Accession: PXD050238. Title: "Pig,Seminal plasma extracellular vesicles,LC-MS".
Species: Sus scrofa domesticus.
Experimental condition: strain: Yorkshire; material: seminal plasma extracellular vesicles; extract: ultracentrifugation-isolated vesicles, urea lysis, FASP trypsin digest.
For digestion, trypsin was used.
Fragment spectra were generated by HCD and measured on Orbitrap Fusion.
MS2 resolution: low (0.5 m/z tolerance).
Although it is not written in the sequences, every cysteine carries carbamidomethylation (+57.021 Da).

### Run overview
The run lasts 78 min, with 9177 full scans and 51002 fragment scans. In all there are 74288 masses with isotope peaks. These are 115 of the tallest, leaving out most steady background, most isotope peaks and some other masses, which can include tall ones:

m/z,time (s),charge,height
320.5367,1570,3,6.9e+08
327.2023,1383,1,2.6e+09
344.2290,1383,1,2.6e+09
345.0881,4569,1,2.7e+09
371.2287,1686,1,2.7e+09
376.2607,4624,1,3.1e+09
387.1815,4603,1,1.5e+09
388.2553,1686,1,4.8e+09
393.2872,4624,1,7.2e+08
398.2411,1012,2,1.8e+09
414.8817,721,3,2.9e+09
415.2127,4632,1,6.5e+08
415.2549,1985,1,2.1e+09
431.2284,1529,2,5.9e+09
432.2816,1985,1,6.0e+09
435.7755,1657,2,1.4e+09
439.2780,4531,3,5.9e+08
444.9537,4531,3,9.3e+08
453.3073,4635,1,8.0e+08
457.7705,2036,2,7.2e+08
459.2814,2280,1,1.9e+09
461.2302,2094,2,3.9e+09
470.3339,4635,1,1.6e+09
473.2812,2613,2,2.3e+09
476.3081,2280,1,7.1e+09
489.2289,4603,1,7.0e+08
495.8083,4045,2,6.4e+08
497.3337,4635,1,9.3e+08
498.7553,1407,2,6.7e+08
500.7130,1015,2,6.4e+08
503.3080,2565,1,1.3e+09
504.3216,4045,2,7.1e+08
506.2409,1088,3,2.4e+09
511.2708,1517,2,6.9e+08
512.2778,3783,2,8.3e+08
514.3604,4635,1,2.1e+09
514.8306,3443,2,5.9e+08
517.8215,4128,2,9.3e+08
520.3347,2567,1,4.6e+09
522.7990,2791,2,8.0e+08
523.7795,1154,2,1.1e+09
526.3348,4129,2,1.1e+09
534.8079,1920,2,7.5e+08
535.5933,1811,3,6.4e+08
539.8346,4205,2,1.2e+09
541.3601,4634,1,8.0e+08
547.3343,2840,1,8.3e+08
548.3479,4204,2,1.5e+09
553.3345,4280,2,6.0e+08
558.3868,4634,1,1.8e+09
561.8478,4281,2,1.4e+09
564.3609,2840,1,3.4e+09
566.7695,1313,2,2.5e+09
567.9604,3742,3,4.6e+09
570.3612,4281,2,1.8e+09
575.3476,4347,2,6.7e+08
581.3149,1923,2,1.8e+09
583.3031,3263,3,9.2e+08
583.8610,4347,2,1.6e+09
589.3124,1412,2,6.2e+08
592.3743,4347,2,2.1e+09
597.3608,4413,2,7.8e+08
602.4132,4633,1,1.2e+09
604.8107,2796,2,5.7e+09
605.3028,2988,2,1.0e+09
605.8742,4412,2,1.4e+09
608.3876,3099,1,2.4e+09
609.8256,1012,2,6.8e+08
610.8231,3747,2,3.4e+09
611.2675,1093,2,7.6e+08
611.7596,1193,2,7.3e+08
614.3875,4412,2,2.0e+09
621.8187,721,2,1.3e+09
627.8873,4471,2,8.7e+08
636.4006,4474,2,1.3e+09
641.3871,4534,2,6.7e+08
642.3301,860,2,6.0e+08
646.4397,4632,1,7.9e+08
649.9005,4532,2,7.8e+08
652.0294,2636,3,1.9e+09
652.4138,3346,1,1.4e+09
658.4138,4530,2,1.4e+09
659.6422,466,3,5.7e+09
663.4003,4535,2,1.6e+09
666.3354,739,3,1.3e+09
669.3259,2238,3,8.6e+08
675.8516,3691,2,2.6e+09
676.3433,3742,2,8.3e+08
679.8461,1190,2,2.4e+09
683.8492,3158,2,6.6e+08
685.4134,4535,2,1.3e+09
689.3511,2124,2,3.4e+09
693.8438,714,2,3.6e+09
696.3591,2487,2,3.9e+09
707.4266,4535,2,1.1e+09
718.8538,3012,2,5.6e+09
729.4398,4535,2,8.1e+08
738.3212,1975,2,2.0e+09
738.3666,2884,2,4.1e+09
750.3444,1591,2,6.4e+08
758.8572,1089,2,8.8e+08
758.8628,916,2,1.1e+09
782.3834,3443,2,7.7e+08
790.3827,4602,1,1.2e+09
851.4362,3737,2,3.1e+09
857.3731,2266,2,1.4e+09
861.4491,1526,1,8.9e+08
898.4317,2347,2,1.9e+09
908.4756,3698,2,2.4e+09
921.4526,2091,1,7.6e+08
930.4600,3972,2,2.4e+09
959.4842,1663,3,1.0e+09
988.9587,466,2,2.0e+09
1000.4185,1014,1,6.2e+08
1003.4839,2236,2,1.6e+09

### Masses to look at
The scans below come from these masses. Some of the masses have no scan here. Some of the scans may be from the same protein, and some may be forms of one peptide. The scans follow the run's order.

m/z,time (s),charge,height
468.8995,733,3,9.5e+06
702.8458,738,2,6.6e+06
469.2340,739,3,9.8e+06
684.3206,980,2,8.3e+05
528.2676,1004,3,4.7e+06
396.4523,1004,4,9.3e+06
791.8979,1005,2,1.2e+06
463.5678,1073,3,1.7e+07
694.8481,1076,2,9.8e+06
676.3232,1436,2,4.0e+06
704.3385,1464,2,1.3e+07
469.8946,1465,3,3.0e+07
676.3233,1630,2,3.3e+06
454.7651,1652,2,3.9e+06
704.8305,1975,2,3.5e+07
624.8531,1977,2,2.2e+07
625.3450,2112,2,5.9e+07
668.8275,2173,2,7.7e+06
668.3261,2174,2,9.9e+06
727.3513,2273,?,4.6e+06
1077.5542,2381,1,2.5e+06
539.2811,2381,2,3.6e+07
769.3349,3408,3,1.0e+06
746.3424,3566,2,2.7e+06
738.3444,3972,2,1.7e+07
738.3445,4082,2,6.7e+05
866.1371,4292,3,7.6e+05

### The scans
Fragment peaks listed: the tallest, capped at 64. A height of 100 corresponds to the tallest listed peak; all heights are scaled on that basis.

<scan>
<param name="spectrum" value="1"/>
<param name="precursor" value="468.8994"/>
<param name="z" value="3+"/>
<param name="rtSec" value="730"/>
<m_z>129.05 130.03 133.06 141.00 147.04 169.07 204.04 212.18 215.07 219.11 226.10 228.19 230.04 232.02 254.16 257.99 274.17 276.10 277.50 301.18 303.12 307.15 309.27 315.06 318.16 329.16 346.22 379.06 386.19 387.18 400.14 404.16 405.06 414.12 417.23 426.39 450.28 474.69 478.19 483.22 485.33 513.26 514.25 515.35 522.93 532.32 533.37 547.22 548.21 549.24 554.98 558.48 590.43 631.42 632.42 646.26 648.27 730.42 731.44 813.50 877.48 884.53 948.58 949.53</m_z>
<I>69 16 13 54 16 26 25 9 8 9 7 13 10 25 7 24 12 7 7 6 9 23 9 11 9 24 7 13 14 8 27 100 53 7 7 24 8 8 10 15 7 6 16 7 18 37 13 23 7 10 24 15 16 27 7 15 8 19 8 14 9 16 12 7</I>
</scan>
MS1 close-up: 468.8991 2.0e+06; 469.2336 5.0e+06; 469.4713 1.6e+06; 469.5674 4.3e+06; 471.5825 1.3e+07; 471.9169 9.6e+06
Ion assignments: b2+ = 129.05 | y1+ = 147.04 | b3+ = 226.10 | y2+ = 307.15 | b7-H2O++ = 329.16 | y3-H2O+ = 386.19 | y3+ = 404.16 | y8++ = 474.69 | y4-H2O+ = 514.25 | y4+ = 532.32 | y4+ isotope = 533.37 | y9++ = 554.98 | y10++ = 590.43 | y5+ = 631.42 | y5+ isotope = 632.42 | y6+ = 730.42 | y6+ isotope = 731.44 | y7+ = 877.48 | y8+ = 948.58 | y8+ isotope = 949.53
Top hit: GAPACAM[Oxidation]VVKPCK - 0.99
Source protein: Cation-transporting ATPase (A0A8D1GKN6)

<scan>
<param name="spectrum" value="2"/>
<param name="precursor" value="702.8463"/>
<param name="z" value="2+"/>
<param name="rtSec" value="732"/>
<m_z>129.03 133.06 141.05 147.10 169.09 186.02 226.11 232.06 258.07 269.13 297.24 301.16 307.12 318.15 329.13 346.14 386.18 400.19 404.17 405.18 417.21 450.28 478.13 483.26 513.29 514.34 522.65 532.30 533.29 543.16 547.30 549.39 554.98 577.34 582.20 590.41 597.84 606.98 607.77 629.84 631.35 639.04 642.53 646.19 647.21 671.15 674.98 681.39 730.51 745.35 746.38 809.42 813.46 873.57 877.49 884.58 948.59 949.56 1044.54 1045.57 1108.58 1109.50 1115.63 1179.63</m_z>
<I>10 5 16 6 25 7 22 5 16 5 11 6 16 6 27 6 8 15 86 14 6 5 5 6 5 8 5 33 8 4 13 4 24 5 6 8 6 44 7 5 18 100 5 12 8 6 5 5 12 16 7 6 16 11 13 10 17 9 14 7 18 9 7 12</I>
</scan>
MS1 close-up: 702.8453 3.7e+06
Same neutral mass as scan 1, at another charge and at about the same time. Recurring here: that scan's y3+, y4+, y5+, y6+, y7+, y8+, y9++ and y10++.
Ion assignments: b2+ = 129.03 | y1+ = 147.10 | b3+ = 226.11 | a4+ = 269.13 | b4+ = 297.24 | y2+ = 307.12 | y3-H2O+ = 386.18 | y3+ = 404.17 | y3+ isotope = 405.18 | y4-H2O+ = 514.34 | y4+ = 532.30 | y4+ isotope = 533.29 | y9++ = 554.98 | y10++ = 590.41 | y5+ = 631.35 | y11++ = 639.04 | y6+ = 730.51 | y7+ = 877.49 | y8+ = 948.59 | y8+ isotope = 949.56 | y9+ = 1108.58 | y9+ isotope = 1109.50 | y10+ = 1179.63
Top hit: GAPACAM[Oxidation]VVKPCK - 0.99
Source protein: Cation-transporting ATPase (A0A8D1GKN6)

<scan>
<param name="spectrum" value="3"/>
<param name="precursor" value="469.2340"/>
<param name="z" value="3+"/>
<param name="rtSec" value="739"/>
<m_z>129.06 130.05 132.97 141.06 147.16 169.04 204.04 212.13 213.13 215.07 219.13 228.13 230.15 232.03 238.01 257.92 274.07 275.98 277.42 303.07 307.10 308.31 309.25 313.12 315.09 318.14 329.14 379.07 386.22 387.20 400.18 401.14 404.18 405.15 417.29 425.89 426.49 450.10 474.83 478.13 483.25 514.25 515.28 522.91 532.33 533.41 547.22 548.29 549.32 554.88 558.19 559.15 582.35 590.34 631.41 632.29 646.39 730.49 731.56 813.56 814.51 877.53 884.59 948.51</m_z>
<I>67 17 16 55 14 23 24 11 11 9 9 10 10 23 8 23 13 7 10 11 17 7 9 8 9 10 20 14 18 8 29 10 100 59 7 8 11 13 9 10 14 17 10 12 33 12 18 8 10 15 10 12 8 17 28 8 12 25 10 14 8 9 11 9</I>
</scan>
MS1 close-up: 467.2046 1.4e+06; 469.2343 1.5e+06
Ion assignments: b2+ = 129.06 | y1+ = 147.16 | y2+ = 307.10 | y3-H2O+ = 386.22 | y3+ = 404.18 | y8++ = 474.83 | y4+ = 532.33 | y4+ isotope = 533.41 | y9++ = 554.88 | y10++ = 590.34 | y5+ = 631.41 | y5+ isotope = 632.29 | y6+ = 730.49 | y6+ isotope = 731.56 | y7+ = 877.53 | y8+ = 948.51
Top hit: GAPACAM[Oxidation]VVKPCK isolated at M+1 - 0.99
Source protein: Cation-transporting ATPase (A0A8D1GKN6)

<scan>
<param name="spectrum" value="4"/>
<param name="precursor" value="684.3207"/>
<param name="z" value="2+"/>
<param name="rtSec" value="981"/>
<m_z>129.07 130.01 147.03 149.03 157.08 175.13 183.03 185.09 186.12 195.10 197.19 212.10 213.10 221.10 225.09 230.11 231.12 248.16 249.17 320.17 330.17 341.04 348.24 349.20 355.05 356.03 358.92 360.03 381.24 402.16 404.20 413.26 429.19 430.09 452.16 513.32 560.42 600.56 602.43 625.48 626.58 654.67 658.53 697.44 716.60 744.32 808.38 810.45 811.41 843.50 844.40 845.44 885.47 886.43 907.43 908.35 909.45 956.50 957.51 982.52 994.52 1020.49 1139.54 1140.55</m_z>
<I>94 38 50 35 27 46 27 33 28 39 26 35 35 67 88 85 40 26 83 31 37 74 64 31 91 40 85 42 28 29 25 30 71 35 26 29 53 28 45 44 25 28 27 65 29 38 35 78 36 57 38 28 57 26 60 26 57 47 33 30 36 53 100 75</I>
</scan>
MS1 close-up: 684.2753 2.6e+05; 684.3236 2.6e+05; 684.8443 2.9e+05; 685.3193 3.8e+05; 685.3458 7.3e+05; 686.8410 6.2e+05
Ion assignments: y1-H2O+ = 157.08 | y1+ = 175.13 | a2+ = 221.10 | b2+ = 249.17 | a3+ = 320.17 | b3+ = 348.24 | y4+ = 404.20 | b5+ or y10++ = 560.42 | y7+ = 808.38 | y8+ = 907.43 | y8+ isotope = 908.35 | y9+ = 1020.49
Top hit: M[Oxidation]TVIVQEM[Oxidation]GGDR - 0.99
Source protein: Cation-transporting ATPase (A0A8D1GKN6)

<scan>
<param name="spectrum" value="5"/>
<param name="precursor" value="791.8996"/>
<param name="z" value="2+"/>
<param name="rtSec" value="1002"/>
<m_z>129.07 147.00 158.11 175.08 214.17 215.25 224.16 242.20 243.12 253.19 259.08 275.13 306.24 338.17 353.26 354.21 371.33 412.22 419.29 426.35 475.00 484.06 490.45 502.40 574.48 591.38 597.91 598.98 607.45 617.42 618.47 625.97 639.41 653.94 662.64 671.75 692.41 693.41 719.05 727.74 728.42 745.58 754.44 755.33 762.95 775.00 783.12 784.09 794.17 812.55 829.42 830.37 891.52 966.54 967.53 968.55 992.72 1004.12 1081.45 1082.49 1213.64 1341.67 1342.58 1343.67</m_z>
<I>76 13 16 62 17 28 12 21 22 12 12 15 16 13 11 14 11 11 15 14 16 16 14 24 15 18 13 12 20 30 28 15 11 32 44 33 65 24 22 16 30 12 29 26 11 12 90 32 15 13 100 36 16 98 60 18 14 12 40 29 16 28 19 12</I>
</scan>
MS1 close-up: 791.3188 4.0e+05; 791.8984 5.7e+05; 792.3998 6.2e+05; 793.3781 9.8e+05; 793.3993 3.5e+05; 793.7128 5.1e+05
Ion assignments: y1-NH3+ = 158.11 | y1+ = 175.08 | a2+ = 214.17 | b2-H2O+ = 224.16 | b2+ = 242.20 | y2+ = 306.24 | b3-H2O+ = 353.26 | b3-NH3+ = 354.21 | b3+ = 371.33 | y3+ = 419.29 | y8++ or b4-H2O+ = 484.06 | y4+ = 490.45 | b4+ = 502.40 | y5+ = 591.38 | b5+ = 617.42 | y11++ = 671.75 | y6+ = 692.41 | y6+ isotope = 693.41 | b6+ = 754.44 | prec-H2O++ = 783.12 | y7+ = 829.42 | y7+ isotope = 830.37 | b7+ = 891.52 | y8+ = 966.54 | y8+ isotope = 967.53 | y9+ = 1081.45 | y9+ isotope = 1082.49 | y11+ = 1341.67 | y11+ isotope = 1342.58
Top hit: KLEMDHHTTALMR - 0.99
Source protein: Cation-transporting ATPase (A0A8D1GKN6)

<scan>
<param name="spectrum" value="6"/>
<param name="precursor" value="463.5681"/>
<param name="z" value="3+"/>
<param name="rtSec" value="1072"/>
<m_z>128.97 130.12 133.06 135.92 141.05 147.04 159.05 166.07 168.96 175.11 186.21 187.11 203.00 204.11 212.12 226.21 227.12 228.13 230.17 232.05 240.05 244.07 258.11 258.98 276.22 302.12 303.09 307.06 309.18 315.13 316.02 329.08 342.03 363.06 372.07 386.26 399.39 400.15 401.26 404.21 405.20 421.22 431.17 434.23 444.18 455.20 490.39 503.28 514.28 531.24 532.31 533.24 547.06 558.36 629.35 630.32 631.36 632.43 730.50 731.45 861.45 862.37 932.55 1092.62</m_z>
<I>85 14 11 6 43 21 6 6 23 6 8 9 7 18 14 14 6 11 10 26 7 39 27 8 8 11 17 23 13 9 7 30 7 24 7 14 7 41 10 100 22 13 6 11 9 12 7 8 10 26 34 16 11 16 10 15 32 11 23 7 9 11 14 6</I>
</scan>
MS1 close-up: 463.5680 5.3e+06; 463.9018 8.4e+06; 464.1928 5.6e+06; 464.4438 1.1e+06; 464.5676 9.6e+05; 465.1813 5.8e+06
Compared with scan 1, the neutral mass is about 15.99 Da lighter. Shared peaks include scan 1's b2+, b3+, y1+, y2+, y3+, y4+, y5+ and y6+. Shifted by that mass, divided by the ion's charge: that scan's y7+ to 861.45, y8+ to 932.55, y9++ to 547.06.
Ion assignments: b2+ = 128.97 | y1+ = 147.04 | b3+ = 226.21 | y6+++ = 244.07 | y2+ = 307.06 | y3-H2O+ = 386.26 | y3+ = 404.21 | y3+ isotope = 405.20 | y11+++ = 421.22 | y7++ = 431.17 | y4-H2O+ = 514.28 | y4+ = 532.31 | y4+ isotope = 533.24 | y9++ = 547.06 | y5+ = 631.36 | y5+ isotope = 632.43 | y6+ = 730.50 | y6+ isotope = 731.45 | y7+ = 861.45 | y8+ = 932.55 | y9+ = 1092.62
Top hit: GAPACAMVVKPCK - 0.99
Source protein: Cation-transporting ATPase (A0A8D1GKN6)

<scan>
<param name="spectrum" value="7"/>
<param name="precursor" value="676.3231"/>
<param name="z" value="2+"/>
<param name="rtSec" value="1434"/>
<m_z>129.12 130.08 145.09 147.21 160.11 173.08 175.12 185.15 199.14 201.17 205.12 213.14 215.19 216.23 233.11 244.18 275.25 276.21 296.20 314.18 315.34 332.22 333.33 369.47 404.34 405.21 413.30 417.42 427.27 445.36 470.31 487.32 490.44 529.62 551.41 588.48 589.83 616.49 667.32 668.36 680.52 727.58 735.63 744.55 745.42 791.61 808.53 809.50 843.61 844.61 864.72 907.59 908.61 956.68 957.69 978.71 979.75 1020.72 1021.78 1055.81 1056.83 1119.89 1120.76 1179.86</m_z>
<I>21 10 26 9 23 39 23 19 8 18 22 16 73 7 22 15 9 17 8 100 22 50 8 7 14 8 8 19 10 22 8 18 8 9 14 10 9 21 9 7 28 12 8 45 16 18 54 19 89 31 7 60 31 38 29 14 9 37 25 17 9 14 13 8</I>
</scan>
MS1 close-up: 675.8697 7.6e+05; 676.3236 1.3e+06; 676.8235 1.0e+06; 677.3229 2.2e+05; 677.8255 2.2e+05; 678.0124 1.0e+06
Against scan 4, the neutral mass is about 16.00 Da lighter. The peaks in common include scan 4's y1+, y4+, y7+, y8+ and y9+. Shifted by that mass: scan 4's b2+ to 233.11, b3+ to 332.22.
Ion assignments: y1+ = 175.12 | a2+ = 205.12 | b2-H2O+ = 215.19 | b2+ = 233.11 | b3-H2O+ = 314.18 | b3+ = 332.22 | y4+ = 404.34 | a4+ = 417.42 | b4-H2O+ = 427.27 | b4+ = 445.36 | y5+ = 551.41 | prec-H2O++ = 667.32 | y6+ = 680.52 | y7+ = 808.53 | y7+ isotope = 809.50 | y8+ = 907.59 | y8+ isotope = 908.61 | y9+ = 1020.72 | y9+ isotope = 1021.78 | y10+ = 1119.89
Top hit: MTVIVQEM[Oxidation]GGDR - 0.99
Source protein: Cation-transporting ATPase (A0A8D1GKN6)

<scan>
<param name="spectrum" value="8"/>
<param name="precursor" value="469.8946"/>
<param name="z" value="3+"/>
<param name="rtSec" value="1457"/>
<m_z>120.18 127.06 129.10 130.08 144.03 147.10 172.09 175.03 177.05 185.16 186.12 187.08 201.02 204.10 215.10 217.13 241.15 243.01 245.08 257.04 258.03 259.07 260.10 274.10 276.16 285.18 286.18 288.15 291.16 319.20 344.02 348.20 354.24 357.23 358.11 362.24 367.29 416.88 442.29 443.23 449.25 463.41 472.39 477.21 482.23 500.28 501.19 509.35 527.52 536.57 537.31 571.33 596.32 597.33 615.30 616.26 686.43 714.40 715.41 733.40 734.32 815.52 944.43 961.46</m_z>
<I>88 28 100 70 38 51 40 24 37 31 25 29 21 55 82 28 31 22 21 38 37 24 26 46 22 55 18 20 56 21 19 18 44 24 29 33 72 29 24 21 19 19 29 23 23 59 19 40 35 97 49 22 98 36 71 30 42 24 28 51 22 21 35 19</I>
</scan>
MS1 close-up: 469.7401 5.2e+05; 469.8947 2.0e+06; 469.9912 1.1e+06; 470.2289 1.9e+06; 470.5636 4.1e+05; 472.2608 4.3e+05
Ion assignments: imm(F) = 120.18 | y1-H2O+ = 129.10 | a2+ = 144.03 | y1+ = 147.10 | b2+ = 172.09 | y2-NH3+ = 187.08 | y2+ = 204.10 | y3+ = 291.16 | b3+ = 319.20 | y4+ = 362.24 | y7++ = 367.29 | y8++ = 416.88 | y9-H2O++ = 472.39 | y5+ = 509.35 | y6+ = 596.32 | y6+ isotope = 597.33 | y7-H2O+ = 715.41 | y7+ = 733.40 | y7+ isotope = 734.32 | y9+ = 961.46
Top hit: NGFQEVHSFASGK - 0.99
Source protein: Cation-transporting ATPase (A0A8D1GKN6)

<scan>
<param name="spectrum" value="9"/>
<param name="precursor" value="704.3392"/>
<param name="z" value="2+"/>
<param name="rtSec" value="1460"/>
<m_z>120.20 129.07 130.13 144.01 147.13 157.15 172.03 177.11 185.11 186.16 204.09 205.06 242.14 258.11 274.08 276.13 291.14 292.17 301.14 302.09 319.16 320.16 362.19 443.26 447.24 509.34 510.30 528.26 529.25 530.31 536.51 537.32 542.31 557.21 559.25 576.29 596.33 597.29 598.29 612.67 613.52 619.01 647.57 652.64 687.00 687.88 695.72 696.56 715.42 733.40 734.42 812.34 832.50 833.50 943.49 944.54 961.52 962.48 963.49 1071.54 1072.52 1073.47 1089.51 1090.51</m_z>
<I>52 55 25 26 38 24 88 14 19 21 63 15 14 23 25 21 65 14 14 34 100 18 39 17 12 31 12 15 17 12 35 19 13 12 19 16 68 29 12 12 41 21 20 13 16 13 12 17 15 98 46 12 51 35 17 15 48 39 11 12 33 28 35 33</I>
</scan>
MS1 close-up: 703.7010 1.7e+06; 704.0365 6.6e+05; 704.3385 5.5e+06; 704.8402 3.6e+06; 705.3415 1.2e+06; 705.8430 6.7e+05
The same neutral mass as scan 8, at another charge and at about the same time. The peaks in common include scan 8's b3+, y1+, y2+, y4+, y5+, y6+, y7+ and y9+.
Ion assignments: imm(F) = 120.20 | y1-H2O+ = 129.07 | a2+ = 144.01 | y1+ = 147.13 | b2+ = 172.03 | y2-H2O+ = 186.16 | y2+ = 204.09 | a3+ or y3+ = 291.14 | b3-H2O+ = 301.14 | b3-NH3+ = 302.09 | b3+ = 319.16 | y4+ = 362.19 | b4+ = 447.24 | y5+ = 509.34 | y5+ isotope = 510.30 | b5-NH3+ = 559.25 | b5+ = 576.29 | y6+ = 596.33 | y6+ isotope = 597.29 | y11++ = 619.01 | y12++ = 647.57 | y7-H2O+ = 715.42 | y7+ = 733.40 | y7+ isotope = 734.42 | b7+ = 812.34 | y8+ = 832.50 | y8+ isotope = 833.50 | y9-H2O+ = 943.49 | y9+ = 961.52 | y10-H2O+ = 1071.54 | y10+ = 1089.51
Top hit: NGFQEVHSFASGK - 0.99
Source protein: Cation-transporting ATPase (A0A8D1GKN6)

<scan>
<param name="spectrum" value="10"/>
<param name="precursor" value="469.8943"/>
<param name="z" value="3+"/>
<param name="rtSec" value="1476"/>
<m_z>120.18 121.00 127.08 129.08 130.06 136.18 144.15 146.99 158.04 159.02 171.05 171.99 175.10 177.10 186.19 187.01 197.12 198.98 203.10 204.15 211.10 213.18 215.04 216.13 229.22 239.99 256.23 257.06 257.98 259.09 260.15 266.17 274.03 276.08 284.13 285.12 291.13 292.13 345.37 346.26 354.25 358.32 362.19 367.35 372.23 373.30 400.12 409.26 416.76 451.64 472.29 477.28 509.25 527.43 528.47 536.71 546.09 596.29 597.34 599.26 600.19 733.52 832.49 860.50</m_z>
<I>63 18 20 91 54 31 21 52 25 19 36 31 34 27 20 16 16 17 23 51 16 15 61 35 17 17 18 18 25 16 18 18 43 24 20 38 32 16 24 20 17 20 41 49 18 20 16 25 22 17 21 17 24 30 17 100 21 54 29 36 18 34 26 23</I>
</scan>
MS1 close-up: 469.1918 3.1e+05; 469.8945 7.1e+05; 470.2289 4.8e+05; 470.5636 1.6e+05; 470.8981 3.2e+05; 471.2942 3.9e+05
Same precursor as scan 8 and at about the same time. Recurring here: scan 8's y1+, y2+, y3+, y4+, y5+, y6+, y7++ and y8++.
Ion assignments: imm(F) = 120.18 | y1-H2O+ = 129.08 | a2+ = 144.15 | y1+ = 146.99 | y2+ = 204.15 | y3+ = 291.13 | y4+ = 362.19 | y7++ = 367.35 | y8++ = 416.76 | y5+ = 509.25 | y6+ = 596.29 | y8+ = 832.49
Top hit: NGFQEVHSFASGK - 0.99
Source protein: Cation-transporting ATPase (A0A8D1GKN6)

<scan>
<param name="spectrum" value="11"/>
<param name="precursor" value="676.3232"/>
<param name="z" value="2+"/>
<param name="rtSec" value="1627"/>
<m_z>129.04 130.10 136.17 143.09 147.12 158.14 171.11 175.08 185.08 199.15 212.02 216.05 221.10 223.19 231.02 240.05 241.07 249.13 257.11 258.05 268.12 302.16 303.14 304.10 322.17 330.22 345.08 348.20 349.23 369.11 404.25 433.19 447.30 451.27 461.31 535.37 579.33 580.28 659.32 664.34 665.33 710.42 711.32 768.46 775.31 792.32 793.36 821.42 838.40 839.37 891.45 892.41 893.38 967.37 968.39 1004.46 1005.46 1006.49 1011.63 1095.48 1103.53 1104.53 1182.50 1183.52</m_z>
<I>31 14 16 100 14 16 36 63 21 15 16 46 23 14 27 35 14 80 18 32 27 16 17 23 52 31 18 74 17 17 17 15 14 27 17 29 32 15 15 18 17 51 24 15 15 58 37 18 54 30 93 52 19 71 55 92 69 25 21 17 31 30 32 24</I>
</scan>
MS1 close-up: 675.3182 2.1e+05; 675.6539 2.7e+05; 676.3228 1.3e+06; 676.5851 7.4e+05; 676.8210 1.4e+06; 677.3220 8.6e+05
Against scan 4, this peptide measures about 15.99 Da lighter. Recurring here: scan 4's b2+, b3+, y1+ and y4+. Shifted by that mass: that scan's y7+ to 792.32, y8+ to 891.45, y9+ to 1004.46.
Ion assignments: y1-NH3+ = 158.14 | y1+ = 175.08 | a2+ = 221.10 | b2-H2O+ = 231.02 | b2+ = 249.13 | b3+ = 348.20 | y4+ = 404.25 | a4+ = 433.19 | b4+ = 461.31 | y6+ = 664.34 | y7-NH3+ = 775.31 | y7+ = 792.32 | y7+ isotope = 793.36 | y8+ = 891.45 | y8+ isotope = 892.41 | y9+ = 1004.46 | y10+ = 1103.53
Top hit: M[Oxidation]TVIVQEMGGDR - 0.99
Source protein: Cation-transporting ATPase (A0A8D1GKN6)

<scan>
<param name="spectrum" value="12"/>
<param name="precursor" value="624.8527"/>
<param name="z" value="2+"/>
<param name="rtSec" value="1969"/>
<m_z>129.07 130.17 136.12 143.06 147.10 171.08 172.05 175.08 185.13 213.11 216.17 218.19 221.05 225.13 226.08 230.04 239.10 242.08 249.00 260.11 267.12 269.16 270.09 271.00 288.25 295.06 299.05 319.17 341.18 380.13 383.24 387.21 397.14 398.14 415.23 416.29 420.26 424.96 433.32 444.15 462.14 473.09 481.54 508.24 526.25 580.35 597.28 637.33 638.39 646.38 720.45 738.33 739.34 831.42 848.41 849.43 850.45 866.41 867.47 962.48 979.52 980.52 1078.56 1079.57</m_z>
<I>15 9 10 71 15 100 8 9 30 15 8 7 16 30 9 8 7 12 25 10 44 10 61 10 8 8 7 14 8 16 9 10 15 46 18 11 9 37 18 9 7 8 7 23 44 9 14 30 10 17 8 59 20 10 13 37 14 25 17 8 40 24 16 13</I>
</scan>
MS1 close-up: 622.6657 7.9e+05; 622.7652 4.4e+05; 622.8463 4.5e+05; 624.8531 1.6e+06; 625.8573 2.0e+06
Ion assignments: y1-H2O+ = 129.07 | a2+ = 143.06 | y1+ = 147.10 | b2+ = 171.08 | y2+ = 218.19 | a3+ = 242.08 | b3+ = 270.09 | y3+ = 319.17 | b4+ = 383.24 | y4-H2O+ = 415.23 | y4+ = 433.32 | y5+ = 580.35 | y6+ = 637.33 | y6+ isotope = 638.39 | y7-H2O+ = 720.45 | y7+ = 738.33 | y7+ isotope = 739.34 | y8-H2O+ = 848.41 | y8-NH3+ = 849.43 | y8-NH3+ isotope = 850.45 | y8+ = 866.41 | y8+ isotope = 867.47 | y9-NH3+ = 962.48 | y9+ = 979.52 | y9+ isotope = 980.52 | y10+ = 1078.56 | y10+ isotope = 1079.57
Top hit: AVVLQTGFNTAK - 0.99
Source protein: Cation-transporting ATPase (A0A8D1GKN6)

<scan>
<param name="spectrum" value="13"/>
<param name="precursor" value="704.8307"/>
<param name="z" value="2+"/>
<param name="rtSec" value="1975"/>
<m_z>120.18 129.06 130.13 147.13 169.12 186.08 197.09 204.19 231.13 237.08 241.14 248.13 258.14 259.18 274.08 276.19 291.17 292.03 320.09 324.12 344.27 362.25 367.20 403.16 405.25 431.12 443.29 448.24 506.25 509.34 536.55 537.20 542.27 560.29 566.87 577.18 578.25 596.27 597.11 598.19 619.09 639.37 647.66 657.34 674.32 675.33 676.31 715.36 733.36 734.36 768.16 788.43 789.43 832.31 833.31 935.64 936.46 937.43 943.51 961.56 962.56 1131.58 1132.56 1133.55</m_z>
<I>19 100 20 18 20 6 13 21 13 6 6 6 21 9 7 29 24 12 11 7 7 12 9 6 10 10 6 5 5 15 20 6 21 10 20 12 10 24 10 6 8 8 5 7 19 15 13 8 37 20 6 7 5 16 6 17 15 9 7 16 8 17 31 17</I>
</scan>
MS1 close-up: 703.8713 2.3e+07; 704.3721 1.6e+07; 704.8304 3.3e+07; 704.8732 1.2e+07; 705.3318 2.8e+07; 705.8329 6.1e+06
Compared with scan 9, this peptide measures about 0.98 Da heavier. The peaks in common include that scan's y2+, y4+, y5+, y6+, y7+, y8+, y9+ and y11++.
Ion assignments: imm(F) = 120.18 | y1-H2O+ = 129.06 | y1+ = 147.13 | y2-H2O+ = 186.08 | y2+ = 204.19 | y3-NH3+ = 274.08 | y3+ = 291.17 | b3+ = 320.09 | y4-H2O+ = 344.27 | y4+ = 362.25 | y7++ = 367.20 | b4-NH3+ = 431.12 | b4+ = 448.24 | y5+ = 509.34 | b5-NH3+ = 560.29 | b5+ = 577.18 | y6+ = 596.27 | y6+ isotope = 597.11 | y11++ = 619.09 | b6+ = 676.31 | y7-H2O+ = 715.36 | y7+ = 733.36 | y7+ isotope = 734.36 | y8+ = 832.31 | y8+ isotope = 833.31 | y9-H2O+ = 943.51 | y9+ = 961.56 | y9+ isotope = 962.56
Top hit: N[Deamidated]GFQEVHSFASGK - 0.95
Source protein: Cation-transporting ATPase (A0A8D1GKN6)

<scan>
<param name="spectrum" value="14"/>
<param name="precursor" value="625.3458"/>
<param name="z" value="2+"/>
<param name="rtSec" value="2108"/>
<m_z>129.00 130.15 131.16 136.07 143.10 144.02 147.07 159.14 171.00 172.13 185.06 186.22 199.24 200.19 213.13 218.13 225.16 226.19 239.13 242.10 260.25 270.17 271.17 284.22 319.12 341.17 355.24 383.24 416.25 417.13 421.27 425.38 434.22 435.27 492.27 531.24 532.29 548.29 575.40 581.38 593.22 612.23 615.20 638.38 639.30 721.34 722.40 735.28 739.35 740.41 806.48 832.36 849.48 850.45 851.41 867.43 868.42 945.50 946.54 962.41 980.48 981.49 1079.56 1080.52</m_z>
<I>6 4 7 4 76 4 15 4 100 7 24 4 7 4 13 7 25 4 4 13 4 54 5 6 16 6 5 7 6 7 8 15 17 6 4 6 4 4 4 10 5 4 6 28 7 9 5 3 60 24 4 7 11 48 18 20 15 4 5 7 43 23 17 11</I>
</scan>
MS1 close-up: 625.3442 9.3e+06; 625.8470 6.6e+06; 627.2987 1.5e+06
Compared with scan 12, the neutral mass is about 0.99 Da heavier. Shared peaks include scan 12's b2+, b3+, b4+, y1+, y2+ and y3+.
Ion assignments: y1-H2O+ = 129.00 | a2+ = 143.10 | y1+ = 147.07 | b2+ = 171.00 | y2+ = 218.13 | a3+ = 242.10 | b3+ = 270.17 | y3+ = 319.12 | a4+ = 355.24 | b4+ = 383.24 | y4-H2O+ = 416.25 | y4-NH3+ = 417.13 | y8-H2O++ = 425.38 | y4+ = 434.22 | y4+ isotope = 435.27 | y5+ = 581.38 | b6+ = 612.23 | y6+ = 638.38 | y6+ isotope = 639.30 | y7-H2O+ = 721.34 | y7+ = 739.35 | y7+ isotope = 740.41 | y8-H2O+ = 849.48 | y8+ = 867.43 | y9-H2O+ = 962.41 | y9+ = 980.48 | y9+ isotope = 981.49 | y10+ = 1079.56 | y10+ isotope = 1080.52
Top hit: AVVLQTGFN[Deamidated]TAK - 0.99
Source protein: Cation-transporting ATPase (A0A8D1GKN6)

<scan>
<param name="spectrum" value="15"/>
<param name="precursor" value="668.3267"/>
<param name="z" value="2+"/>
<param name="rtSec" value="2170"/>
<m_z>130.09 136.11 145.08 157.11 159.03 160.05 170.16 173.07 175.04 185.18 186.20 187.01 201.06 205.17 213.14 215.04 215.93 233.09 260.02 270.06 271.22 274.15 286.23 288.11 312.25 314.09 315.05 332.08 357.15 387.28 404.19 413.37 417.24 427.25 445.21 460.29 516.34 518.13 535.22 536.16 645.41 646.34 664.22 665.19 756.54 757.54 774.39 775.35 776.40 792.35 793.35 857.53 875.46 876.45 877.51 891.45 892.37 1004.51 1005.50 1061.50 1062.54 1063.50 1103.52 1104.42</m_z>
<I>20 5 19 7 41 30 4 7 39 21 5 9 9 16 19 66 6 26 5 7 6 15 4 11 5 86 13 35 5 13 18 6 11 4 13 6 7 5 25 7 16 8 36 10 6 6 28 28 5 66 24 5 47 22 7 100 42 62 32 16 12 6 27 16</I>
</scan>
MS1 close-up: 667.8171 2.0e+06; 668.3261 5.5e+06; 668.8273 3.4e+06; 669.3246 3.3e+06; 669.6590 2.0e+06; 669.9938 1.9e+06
Against scan 7, the neutral mass is about 15.99 Da lighter. Shared peaks include scan 7's b2+, b3+, b4+, y1+ and y4+. Moved by the same mass: scan 7's y5+ to 535.22, y6+ to 664.22, y7+ to 792.35, y8+ to 891.45, y9+ to 1004.51.
Ion assignments: y1-H2O+ = 157.11 | y1+ = 175.04 | a2+ = 205.17 | b2-H2O+ = 215.04 | b2+ = 233.09 | b3-H2O+ = 314.09 | b3+ = 332.08 | y4+ = 404.19 | a4+ = 417.24 | b4-H2O+ = 427.25 | b4+ = 445.21 | a5+ = 516.34 | y5-NH3+ = 518.13 | y5+ = 535.22 | y5+ isotope = 536.16 | y6+ = 664.22 | y6+ isotope = 665.19 | y7-H2O+ = 774.39 | y7-NH3+ = 775.35 | y7-NH3+ isotope = 776.40 | y7+ = 792.35 | y7+ isotope = 793.35 | y8+ = 891.45 | y8+ isotope = 892.37 | y9+ = 1004.51 | y9+ isotope = 1005.50 | y10+ = 1103.52 | y10+ isotope = 1104.42
Top hit: MTVIVQEMGGDR - 0.99
Source protein: Cation-transporting ATPase (A0A8D1GKN6)

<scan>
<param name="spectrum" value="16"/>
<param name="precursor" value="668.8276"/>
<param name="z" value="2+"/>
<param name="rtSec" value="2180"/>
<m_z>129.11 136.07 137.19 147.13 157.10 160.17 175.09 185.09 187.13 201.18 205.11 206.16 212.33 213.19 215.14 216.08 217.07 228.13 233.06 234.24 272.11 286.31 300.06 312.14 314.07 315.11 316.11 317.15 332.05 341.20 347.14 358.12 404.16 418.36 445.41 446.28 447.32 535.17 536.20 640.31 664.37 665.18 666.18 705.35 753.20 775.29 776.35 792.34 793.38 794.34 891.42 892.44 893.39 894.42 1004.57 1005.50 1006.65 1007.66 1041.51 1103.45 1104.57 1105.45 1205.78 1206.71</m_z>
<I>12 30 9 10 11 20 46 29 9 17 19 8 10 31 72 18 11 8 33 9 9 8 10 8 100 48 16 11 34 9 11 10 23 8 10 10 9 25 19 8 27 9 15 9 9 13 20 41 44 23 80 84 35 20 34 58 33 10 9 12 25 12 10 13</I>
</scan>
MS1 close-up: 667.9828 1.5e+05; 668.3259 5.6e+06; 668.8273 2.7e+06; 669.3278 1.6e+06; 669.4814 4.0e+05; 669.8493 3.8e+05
Ion assignments: y1-H2O+ = 157.10 | y1+ = 175.09 | a2+ = 205.11 | b2-H2O+ = 215.14 | b2+ = 233.06 | y2-H2O+ = 272.11 | b3-H2O+ = 314.07 | b3+ = 332.05 | y3+ = 347.14 | y4+ = 404.16 | y5+ = 535.17 | y6+ = 664.37 | y6+ isotope = 665.18 | y7-NH3+ = 775.29 | y7+ = 792.34 | y8+ = 891.42 | y9+ = 1004.57 | y10+ = 1103.45
Top hit: MTVIVQEMGGDR isolated at M+1 - 0.99
Source protein: Cation-transporting ATPase (A0A8D1GKN6)

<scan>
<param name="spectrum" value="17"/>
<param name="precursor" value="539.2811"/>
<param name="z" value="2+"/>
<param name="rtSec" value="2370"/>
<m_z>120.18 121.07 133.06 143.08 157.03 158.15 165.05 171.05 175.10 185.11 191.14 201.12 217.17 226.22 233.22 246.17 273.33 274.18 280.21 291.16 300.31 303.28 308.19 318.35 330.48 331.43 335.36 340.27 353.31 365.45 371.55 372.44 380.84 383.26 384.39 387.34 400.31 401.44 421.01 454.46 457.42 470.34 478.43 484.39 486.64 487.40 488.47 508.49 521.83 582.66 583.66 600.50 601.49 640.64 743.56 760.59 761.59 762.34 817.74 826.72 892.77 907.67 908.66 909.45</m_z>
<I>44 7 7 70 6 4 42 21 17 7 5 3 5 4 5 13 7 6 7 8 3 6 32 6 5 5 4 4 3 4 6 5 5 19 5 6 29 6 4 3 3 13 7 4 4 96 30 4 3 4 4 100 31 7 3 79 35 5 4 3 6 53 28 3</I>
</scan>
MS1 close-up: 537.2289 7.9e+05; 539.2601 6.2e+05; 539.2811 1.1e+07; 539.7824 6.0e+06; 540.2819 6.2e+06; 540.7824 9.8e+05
Ion assignments: imm(F) = 120.18 | a2+ = 143.08 | b2+ = 171.05 | y1+ = 175.10 | b3-H2O+ = 300.31 | y2+ = 303.28 | b3+ = 318.35 | y3-NH3+ = 383.26 | y3-NH3+ isotope = 384.39 | y3+ = 400.31 | y3+ isotope = 401.44 | y4-NH3+ = 470.34 | b4+ = 478.43 | y4+ = 487.40 | y4+ isotope = 488.47 | y5+ = 600.50 | y5+ isotope = 601.49 | y6-NH3+ = 743.56 | y6+ = 760.59 | y6+ isotope = 761.59 | y7+ = 907.67 | y7+ isotope = 908.66
Top hit: GIFCISPQR - 0.99
Source protein: Cation-transporting ATPase (A0A8D1GKN6)

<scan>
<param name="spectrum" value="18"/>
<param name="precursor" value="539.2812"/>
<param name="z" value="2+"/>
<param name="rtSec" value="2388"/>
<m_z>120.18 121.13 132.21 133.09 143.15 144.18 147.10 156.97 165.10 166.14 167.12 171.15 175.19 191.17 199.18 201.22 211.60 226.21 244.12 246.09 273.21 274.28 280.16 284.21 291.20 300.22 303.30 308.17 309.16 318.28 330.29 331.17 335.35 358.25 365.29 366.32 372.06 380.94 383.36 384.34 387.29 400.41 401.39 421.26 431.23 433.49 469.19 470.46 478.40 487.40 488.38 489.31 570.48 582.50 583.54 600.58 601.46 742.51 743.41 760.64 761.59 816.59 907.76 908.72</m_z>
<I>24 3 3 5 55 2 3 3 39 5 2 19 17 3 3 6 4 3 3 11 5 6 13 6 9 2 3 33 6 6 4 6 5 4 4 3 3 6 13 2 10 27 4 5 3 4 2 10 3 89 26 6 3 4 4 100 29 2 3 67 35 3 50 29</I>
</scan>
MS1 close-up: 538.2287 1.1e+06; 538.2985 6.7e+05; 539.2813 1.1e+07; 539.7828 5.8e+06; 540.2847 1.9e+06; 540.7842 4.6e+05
The same precursor as scan 17 and at about the same time. Recurring here: scan 17's b4+, y1+, y2+, y3+, y4+, y5+, y6+ and y7+.
Ion assignments: imm(F) = 120.18 | a2+ = 143.15 | b2+ = 171.15 | y1+ = 175.19 | b3-H2O+ = 300.22 | y2+ = 303.30 | b3+ = 318.28 | y3-NH3+ = 383.36 | y3-NH3+ isotope = 384.34 | y3+ = 400.41 | y3+ isotope = 401.39 | y4-NH3+ = 470.46 | b4+ = 478.40 | y4+ = 487.40 | y4+ isotope = 488.38 | y5-H2O+ = 582.50 | y5+ = 600.58 | y5+ isotope = 601.46 | y6-H2O+ = 742.51 | y6-NH3+ = 743.41 | y6+ = 760.64 | y6+ isotope = 761.59 | y7+ = 907.76 | y7+ isotope = 908.72
Top hit: GIFCISPQR - 0.99
Source protein: Cation-transporting ATPase (A0A8D1GKN6)

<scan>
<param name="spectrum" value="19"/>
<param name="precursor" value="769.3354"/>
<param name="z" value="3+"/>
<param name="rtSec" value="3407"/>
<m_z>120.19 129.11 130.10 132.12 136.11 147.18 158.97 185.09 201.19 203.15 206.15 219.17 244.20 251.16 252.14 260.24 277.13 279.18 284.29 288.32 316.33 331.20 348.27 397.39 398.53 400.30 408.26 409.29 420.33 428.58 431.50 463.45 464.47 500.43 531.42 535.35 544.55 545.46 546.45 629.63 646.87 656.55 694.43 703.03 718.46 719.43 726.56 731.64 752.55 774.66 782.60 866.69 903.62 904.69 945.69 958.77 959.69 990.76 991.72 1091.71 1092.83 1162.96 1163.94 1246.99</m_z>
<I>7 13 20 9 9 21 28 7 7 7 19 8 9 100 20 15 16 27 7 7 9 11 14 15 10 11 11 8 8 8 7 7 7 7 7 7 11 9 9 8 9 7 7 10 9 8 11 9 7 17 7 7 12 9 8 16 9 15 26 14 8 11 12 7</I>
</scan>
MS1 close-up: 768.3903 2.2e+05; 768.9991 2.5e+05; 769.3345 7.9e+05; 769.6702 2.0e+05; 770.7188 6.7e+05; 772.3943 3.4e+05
Ion assignments: imm(F) = 120.19 | y1+ = 147.18 | a2+ = 251.16 | y2+ = 260.24 | b2+ = 279.18 | y3+ = 397.39 | b3+ = 408.26 | y4+ = 544.55 | y9++ = 546.45 | y6+ = 774.66 | y7+ = 903.62 | y7+ isotope = 904.69 | y8+ = 990.76 | y9+ = 1091.71 | y9+ isotope = 1092.83
Top hit: MFEATTWEM[Oxidation]ATSEDDFHIK isolated at M+1 - 0.98
Source protein: Cation-transporting ATPase (A0A8D1GKN6)

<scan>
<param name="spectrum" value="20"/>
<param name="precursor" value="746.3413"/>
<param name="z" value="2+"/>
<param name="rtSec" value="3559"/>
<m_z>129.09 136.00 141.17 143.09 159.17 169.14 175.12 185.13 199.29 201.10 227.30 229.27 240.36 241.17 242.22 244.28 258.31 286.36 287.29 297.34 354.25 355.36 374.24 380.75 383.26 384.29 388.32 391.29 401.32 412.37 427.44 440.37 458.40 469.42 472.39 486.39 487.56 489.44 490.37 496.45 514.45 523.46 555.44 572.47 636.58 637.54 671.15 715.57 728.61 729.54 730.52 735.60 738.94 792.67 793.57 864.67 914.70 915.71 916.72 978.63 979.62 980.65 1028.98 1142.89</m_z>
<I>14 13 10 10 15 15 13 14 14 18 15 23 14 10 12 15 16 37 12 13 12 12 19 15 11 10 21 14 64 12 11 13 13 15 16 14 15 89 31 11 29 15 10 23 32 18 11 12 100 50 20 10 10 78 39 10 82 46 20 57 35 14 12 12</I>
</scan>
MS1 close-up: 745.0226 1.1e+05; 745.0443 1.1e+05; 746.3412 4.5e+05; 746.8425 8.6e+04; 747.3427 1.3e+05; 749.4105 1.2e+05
Ion assignments: imm(W) = 159.17 | a3+ = 258.31 | b3+ = 286.36 | b4-H2O+ = 383.26 | b4+ = 401.32 | y4-NH3+ = 472.39 | a5+ = 486.39 | y4+ = 489.44 | y4+ isotope = 490.37 | b5-H2O+ = 496.45 | b5+ = 514.45 | y5+ = 636.58 | y6+ = 735.60 | y7+ = 792.67 | y7+ isotope = 793.57 | y8+ = 978.63 | y8+ isotope = 979.62
Top hit: DGLDLWGVM[Oxidation]PCGR - 0.99
Source protein: Cation-transporting ATPase (A0A8D1GKN6)

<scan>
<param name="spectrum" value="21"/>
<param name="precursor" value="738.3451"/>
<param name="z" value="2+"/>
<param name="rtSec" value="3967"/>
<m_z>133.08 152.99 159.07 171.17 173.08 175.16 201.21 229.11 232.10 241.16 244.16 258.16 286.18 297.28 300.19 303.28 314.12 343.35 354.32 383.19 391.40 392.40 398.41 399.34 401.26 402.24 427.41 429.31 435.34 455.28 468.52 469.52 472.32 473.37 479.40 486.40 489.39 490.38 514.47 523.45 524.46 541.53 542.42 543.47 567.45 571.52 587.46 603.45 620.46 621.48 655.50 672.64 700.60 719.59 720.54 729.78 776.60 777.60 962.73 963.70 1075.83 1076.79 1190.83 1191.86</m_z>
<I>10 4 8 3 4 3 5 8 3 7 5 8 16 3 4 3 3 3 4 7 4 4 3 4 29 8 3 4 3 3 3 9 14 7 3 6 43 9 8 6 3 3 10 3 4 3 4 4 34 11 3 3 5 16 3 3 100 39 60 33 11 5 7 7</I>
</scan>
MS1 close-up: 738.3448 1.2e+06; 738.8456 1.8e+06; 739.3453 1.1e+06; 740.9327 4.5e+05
Relative to scan 20, the neutral mass is about 15.99 Da lighter. Shared peaks include that scan's b3+, b4+, b5+ and y4+. Moved by the same mass: scan 20's y5+ to 620.46, y6+ to 719.59, y7+ to 776.60, y8+ to 962.73.
Ion assignments: imm(W) = 159.07 | b2+ = 173.08 | y1+ = 175.16 | b3+ = 286.18 | b4+ = 401.26 | b4+ isotope = 402.24 | y4-NH3+ = 472.32 | a5+ = 486.40 | y4+ = 489.39 | y4+ isotope = 490.38 | b5+ = 514.47 | y5-NH3+ = 603.45 | y5+ = 620.46 | y5+ isotope = 621.48 | b6+ = 700.60 | y6+ = 719.59 | y6+ isotope = 720.54 | y7+ = 776.60 | y7+ isotope = 777.60 | y8+ = 962.73 | y8+ isotope = 963.70 | y9+ = 1075.83 | y9+ isotope = 1076.79 | y10+ = 1190.83
Top hit: DGLDLWGVMPCGR - 0.99
Source protein: Cation-transporting ATPase (A0A8D1GKN6)

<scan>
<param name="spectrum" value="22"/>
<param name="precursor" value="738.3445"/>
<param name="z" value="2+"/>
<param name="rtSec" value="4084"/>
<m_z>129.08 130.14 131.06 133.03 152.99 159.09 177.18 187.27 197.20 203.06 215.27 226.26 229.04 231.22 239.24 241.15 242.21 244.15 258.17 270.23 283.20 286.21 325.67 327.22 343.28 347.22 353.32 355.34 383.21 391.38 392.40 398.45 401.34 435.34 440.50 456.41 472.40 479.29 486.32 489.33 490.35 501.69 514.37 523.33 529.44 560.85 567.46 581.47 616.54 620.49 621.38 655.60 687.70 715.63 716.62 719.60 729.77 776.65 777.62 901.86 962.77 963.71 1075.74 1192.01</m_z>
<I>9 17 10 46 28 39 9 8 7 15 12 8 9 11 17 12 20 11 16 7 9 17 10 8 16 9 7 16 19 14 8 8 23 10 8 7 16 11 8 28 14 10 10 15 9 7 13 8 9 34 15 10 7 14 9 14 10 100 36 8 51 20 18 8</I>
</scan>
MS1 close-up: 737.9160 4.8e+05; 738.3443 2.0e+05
The same precursor as scan 21, but 2 min later. The peaks in common include scan 21's b4+, b5+, y4+, y5+, y6+, y7+, y8+ and y9+.
Ion assignments: imm(W) = 159.09 | y2-NH3+ = 215.27 | b3+ = 286.21 | b4-H2O+ = 383.21 | b4+ = 401.34 | y4-NH3+ = 472.40 | a5+ = 486.32 | y4+ = 489.33 | b5+ = 514.37 | y5+ = 620.49 | y5+ isotope = 621.38 | y6+ = 719.60 | prec-H2O++ = 729.77 | y7+ = 776.65 | y7+ isotope = 777.62 | y8+ = 962.77 | y8+ isotope = 963.71 | y9+ = 1075.74
Top hit: DGLDLWGVMPCGR - 0.99
Source protein: Cation-transporting ATPase (A0A8D1GKN6)

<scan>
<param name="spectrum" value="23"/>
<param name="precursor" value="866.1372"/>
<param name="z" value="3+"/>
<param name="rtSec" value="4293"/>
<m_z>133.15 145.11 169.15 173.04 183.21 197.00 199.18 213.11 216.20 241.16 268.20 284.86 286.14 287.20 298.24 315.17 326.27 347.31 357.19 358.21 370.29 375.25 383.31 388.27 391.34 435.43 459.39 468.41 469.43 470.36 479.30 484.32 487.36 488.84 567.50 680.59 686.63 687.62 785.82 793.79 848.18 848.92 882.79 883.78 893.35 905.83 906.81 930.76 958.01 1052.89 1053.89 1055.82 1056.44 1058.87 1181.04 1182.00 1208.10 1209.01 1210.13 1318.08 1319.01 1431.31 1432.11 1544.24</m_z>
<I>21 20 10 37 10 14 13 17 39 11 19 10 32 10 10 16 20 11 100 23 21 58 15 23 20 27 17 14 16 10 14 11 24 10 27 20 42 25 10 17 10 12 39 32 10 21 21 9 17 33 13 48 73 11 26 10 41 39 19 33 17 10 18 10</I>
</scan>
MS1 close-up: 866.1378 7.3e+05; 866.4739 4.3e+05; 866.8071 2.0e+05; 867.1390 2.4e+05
Ion assignments: b2+ = 173.04 | b4-H2O+ = 370.29 | b4+ = 388.27 | a5+ = 459.39 | b5-H2O+ or y4-H2O+ = 469.43 | b5+ or y4+ = 487.36 | b6-NH3+ = 567.50 | y16++ = 893.35 | y8+ = 905.83 | y17++ = 958.01 | y9+ = 1052.89 | y19++ or b20++ = 1055.82 | y10+ = 1181.04 | y10+ isotope = 1182.00 | y11+ = 1318.08 | y11+ isotope = 1319.01
Top hit: TASQVPVEGIAILHQFPFSSALQR - 0.99
Source protein: Cation-transporting ATPase (A0A8D1GKN6)

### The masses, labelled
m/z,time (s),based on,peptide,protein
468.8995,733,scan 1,GAPACAM[Oxidation]VVKPCK,Cation-transporting ATPase (A0A8D1GKN6)
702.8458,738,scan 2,GAPACAM[Oxidation]VVKPCK,Cation-transporting ATPase (A0A8D1GKN6)
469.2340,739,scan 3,GAPACAM[Oxidation]VVKPCK isolated at M+1,Cation-transporting ATPase (A0A8D1GKN6)
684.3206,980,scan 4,M[Oxidation]TVIVQEM[Oxidation]GGDR,Cation-transporting ATPase (A0A8D1GKN6)
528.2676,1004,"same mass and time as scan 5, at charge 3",KLEMDHHTTALMR,Cation-transporting ATPase (A0A8D1GKN6)
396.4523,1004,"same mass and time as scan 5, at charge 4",KLEMDHHTTALMR,Cation-transporting ATPase (A0A8D1GKN6)
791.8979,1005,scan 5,KLEMDHHTTALMR,Cation-transporting ATPase (A0A8D1GKN6)
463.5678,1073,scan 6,GAPACAMVVKPCK,Cation-transporting ATPase (A0A8D1GKN6)
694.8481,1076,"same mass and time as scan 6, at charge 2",GAPACAMVVKPCK,Cation-transporting ATPase (A0A8D1GKN6)
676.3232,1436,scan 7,MTVIVQEM[Oxidation]GGDR,Cation-transporting ATPase (A0A8D1GKN6)
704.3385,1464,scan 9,NGFQEVHSFASGK,Cation-transporting ATPase (A0A8D1GKN6)
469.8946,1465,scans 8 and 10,NGFQEVHSFASGK,Cation-transporting ATPase (A0A8D1GKN6)
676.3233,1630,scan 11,M[Oxidation]TVIVQEMGGDR,Cation-transporting ATPase (A0A8D1GKN6)
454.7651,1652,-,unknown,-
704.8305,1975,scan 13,N[Deamidated]GFQEVHSFASGK,Cation-transporting ATPase (A0A8D1GKN6)
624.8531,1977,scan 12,AVVLQTGFNTAK,Cation-transporting ATPase (A0A8D1GKN6)
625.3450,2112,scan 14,AVVLQTGFN[Deamidated]TAK,Cation-transporting ATPase (A0A8D1GKN6)
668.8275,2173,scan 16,MTVIVQEMGGDR isolated at M+1,Cation-transporting ATPase (A0A8D1GKN6)
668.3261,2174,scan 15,MTVIVQEMGGDR,Cation-transporting ATPase (A0A8D1GKN6)
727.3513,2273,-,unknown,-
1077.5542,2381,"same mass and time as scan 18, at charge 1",GIFCISPQR,Cation-transporting ATPase (A0A8D1GKN6)
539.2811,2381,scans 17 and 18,GIFCISPQR,Cation-transporting ATPase (A0A8D1GKN6)
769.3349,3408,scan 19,MFEATTWEM[Oxidation]ATSEDDFHIK isolated at M+1,Cation-transporting ATPase (A0A8D1GKN6)
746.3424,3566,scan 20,DGLDLWGVM[Oxidation]PCGR,Cation-transporting ATPase (A0A8D1GKN6)
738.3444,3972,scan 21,DGLDLWGVMPCGR,Cation-transporting ATPase (A0A8D1GKN6)
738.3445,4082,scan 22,DGLDLWGVMPCGR,Cation-transporting ATPase (A0A8D1GKN6)
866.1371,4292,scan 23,TASQVPVEGIAILHQFPFSSALQR,Cation-transporting ATPase (A0A8D1GKN6)

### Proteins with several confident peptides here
- Scans 1, 2, 3, 4, 5, 6, 7, 8, 9, 10, 11, 12, 13, 14, 15, 16, 17, 18, 19, 20, 21, 22 and 23: 9 peptides of Cation-transporting ATPase (A0A8D1GKN6). These scans cover residues 367-378, 466-474, 495-520, 553-620 and 665-677 of its 1197 residues.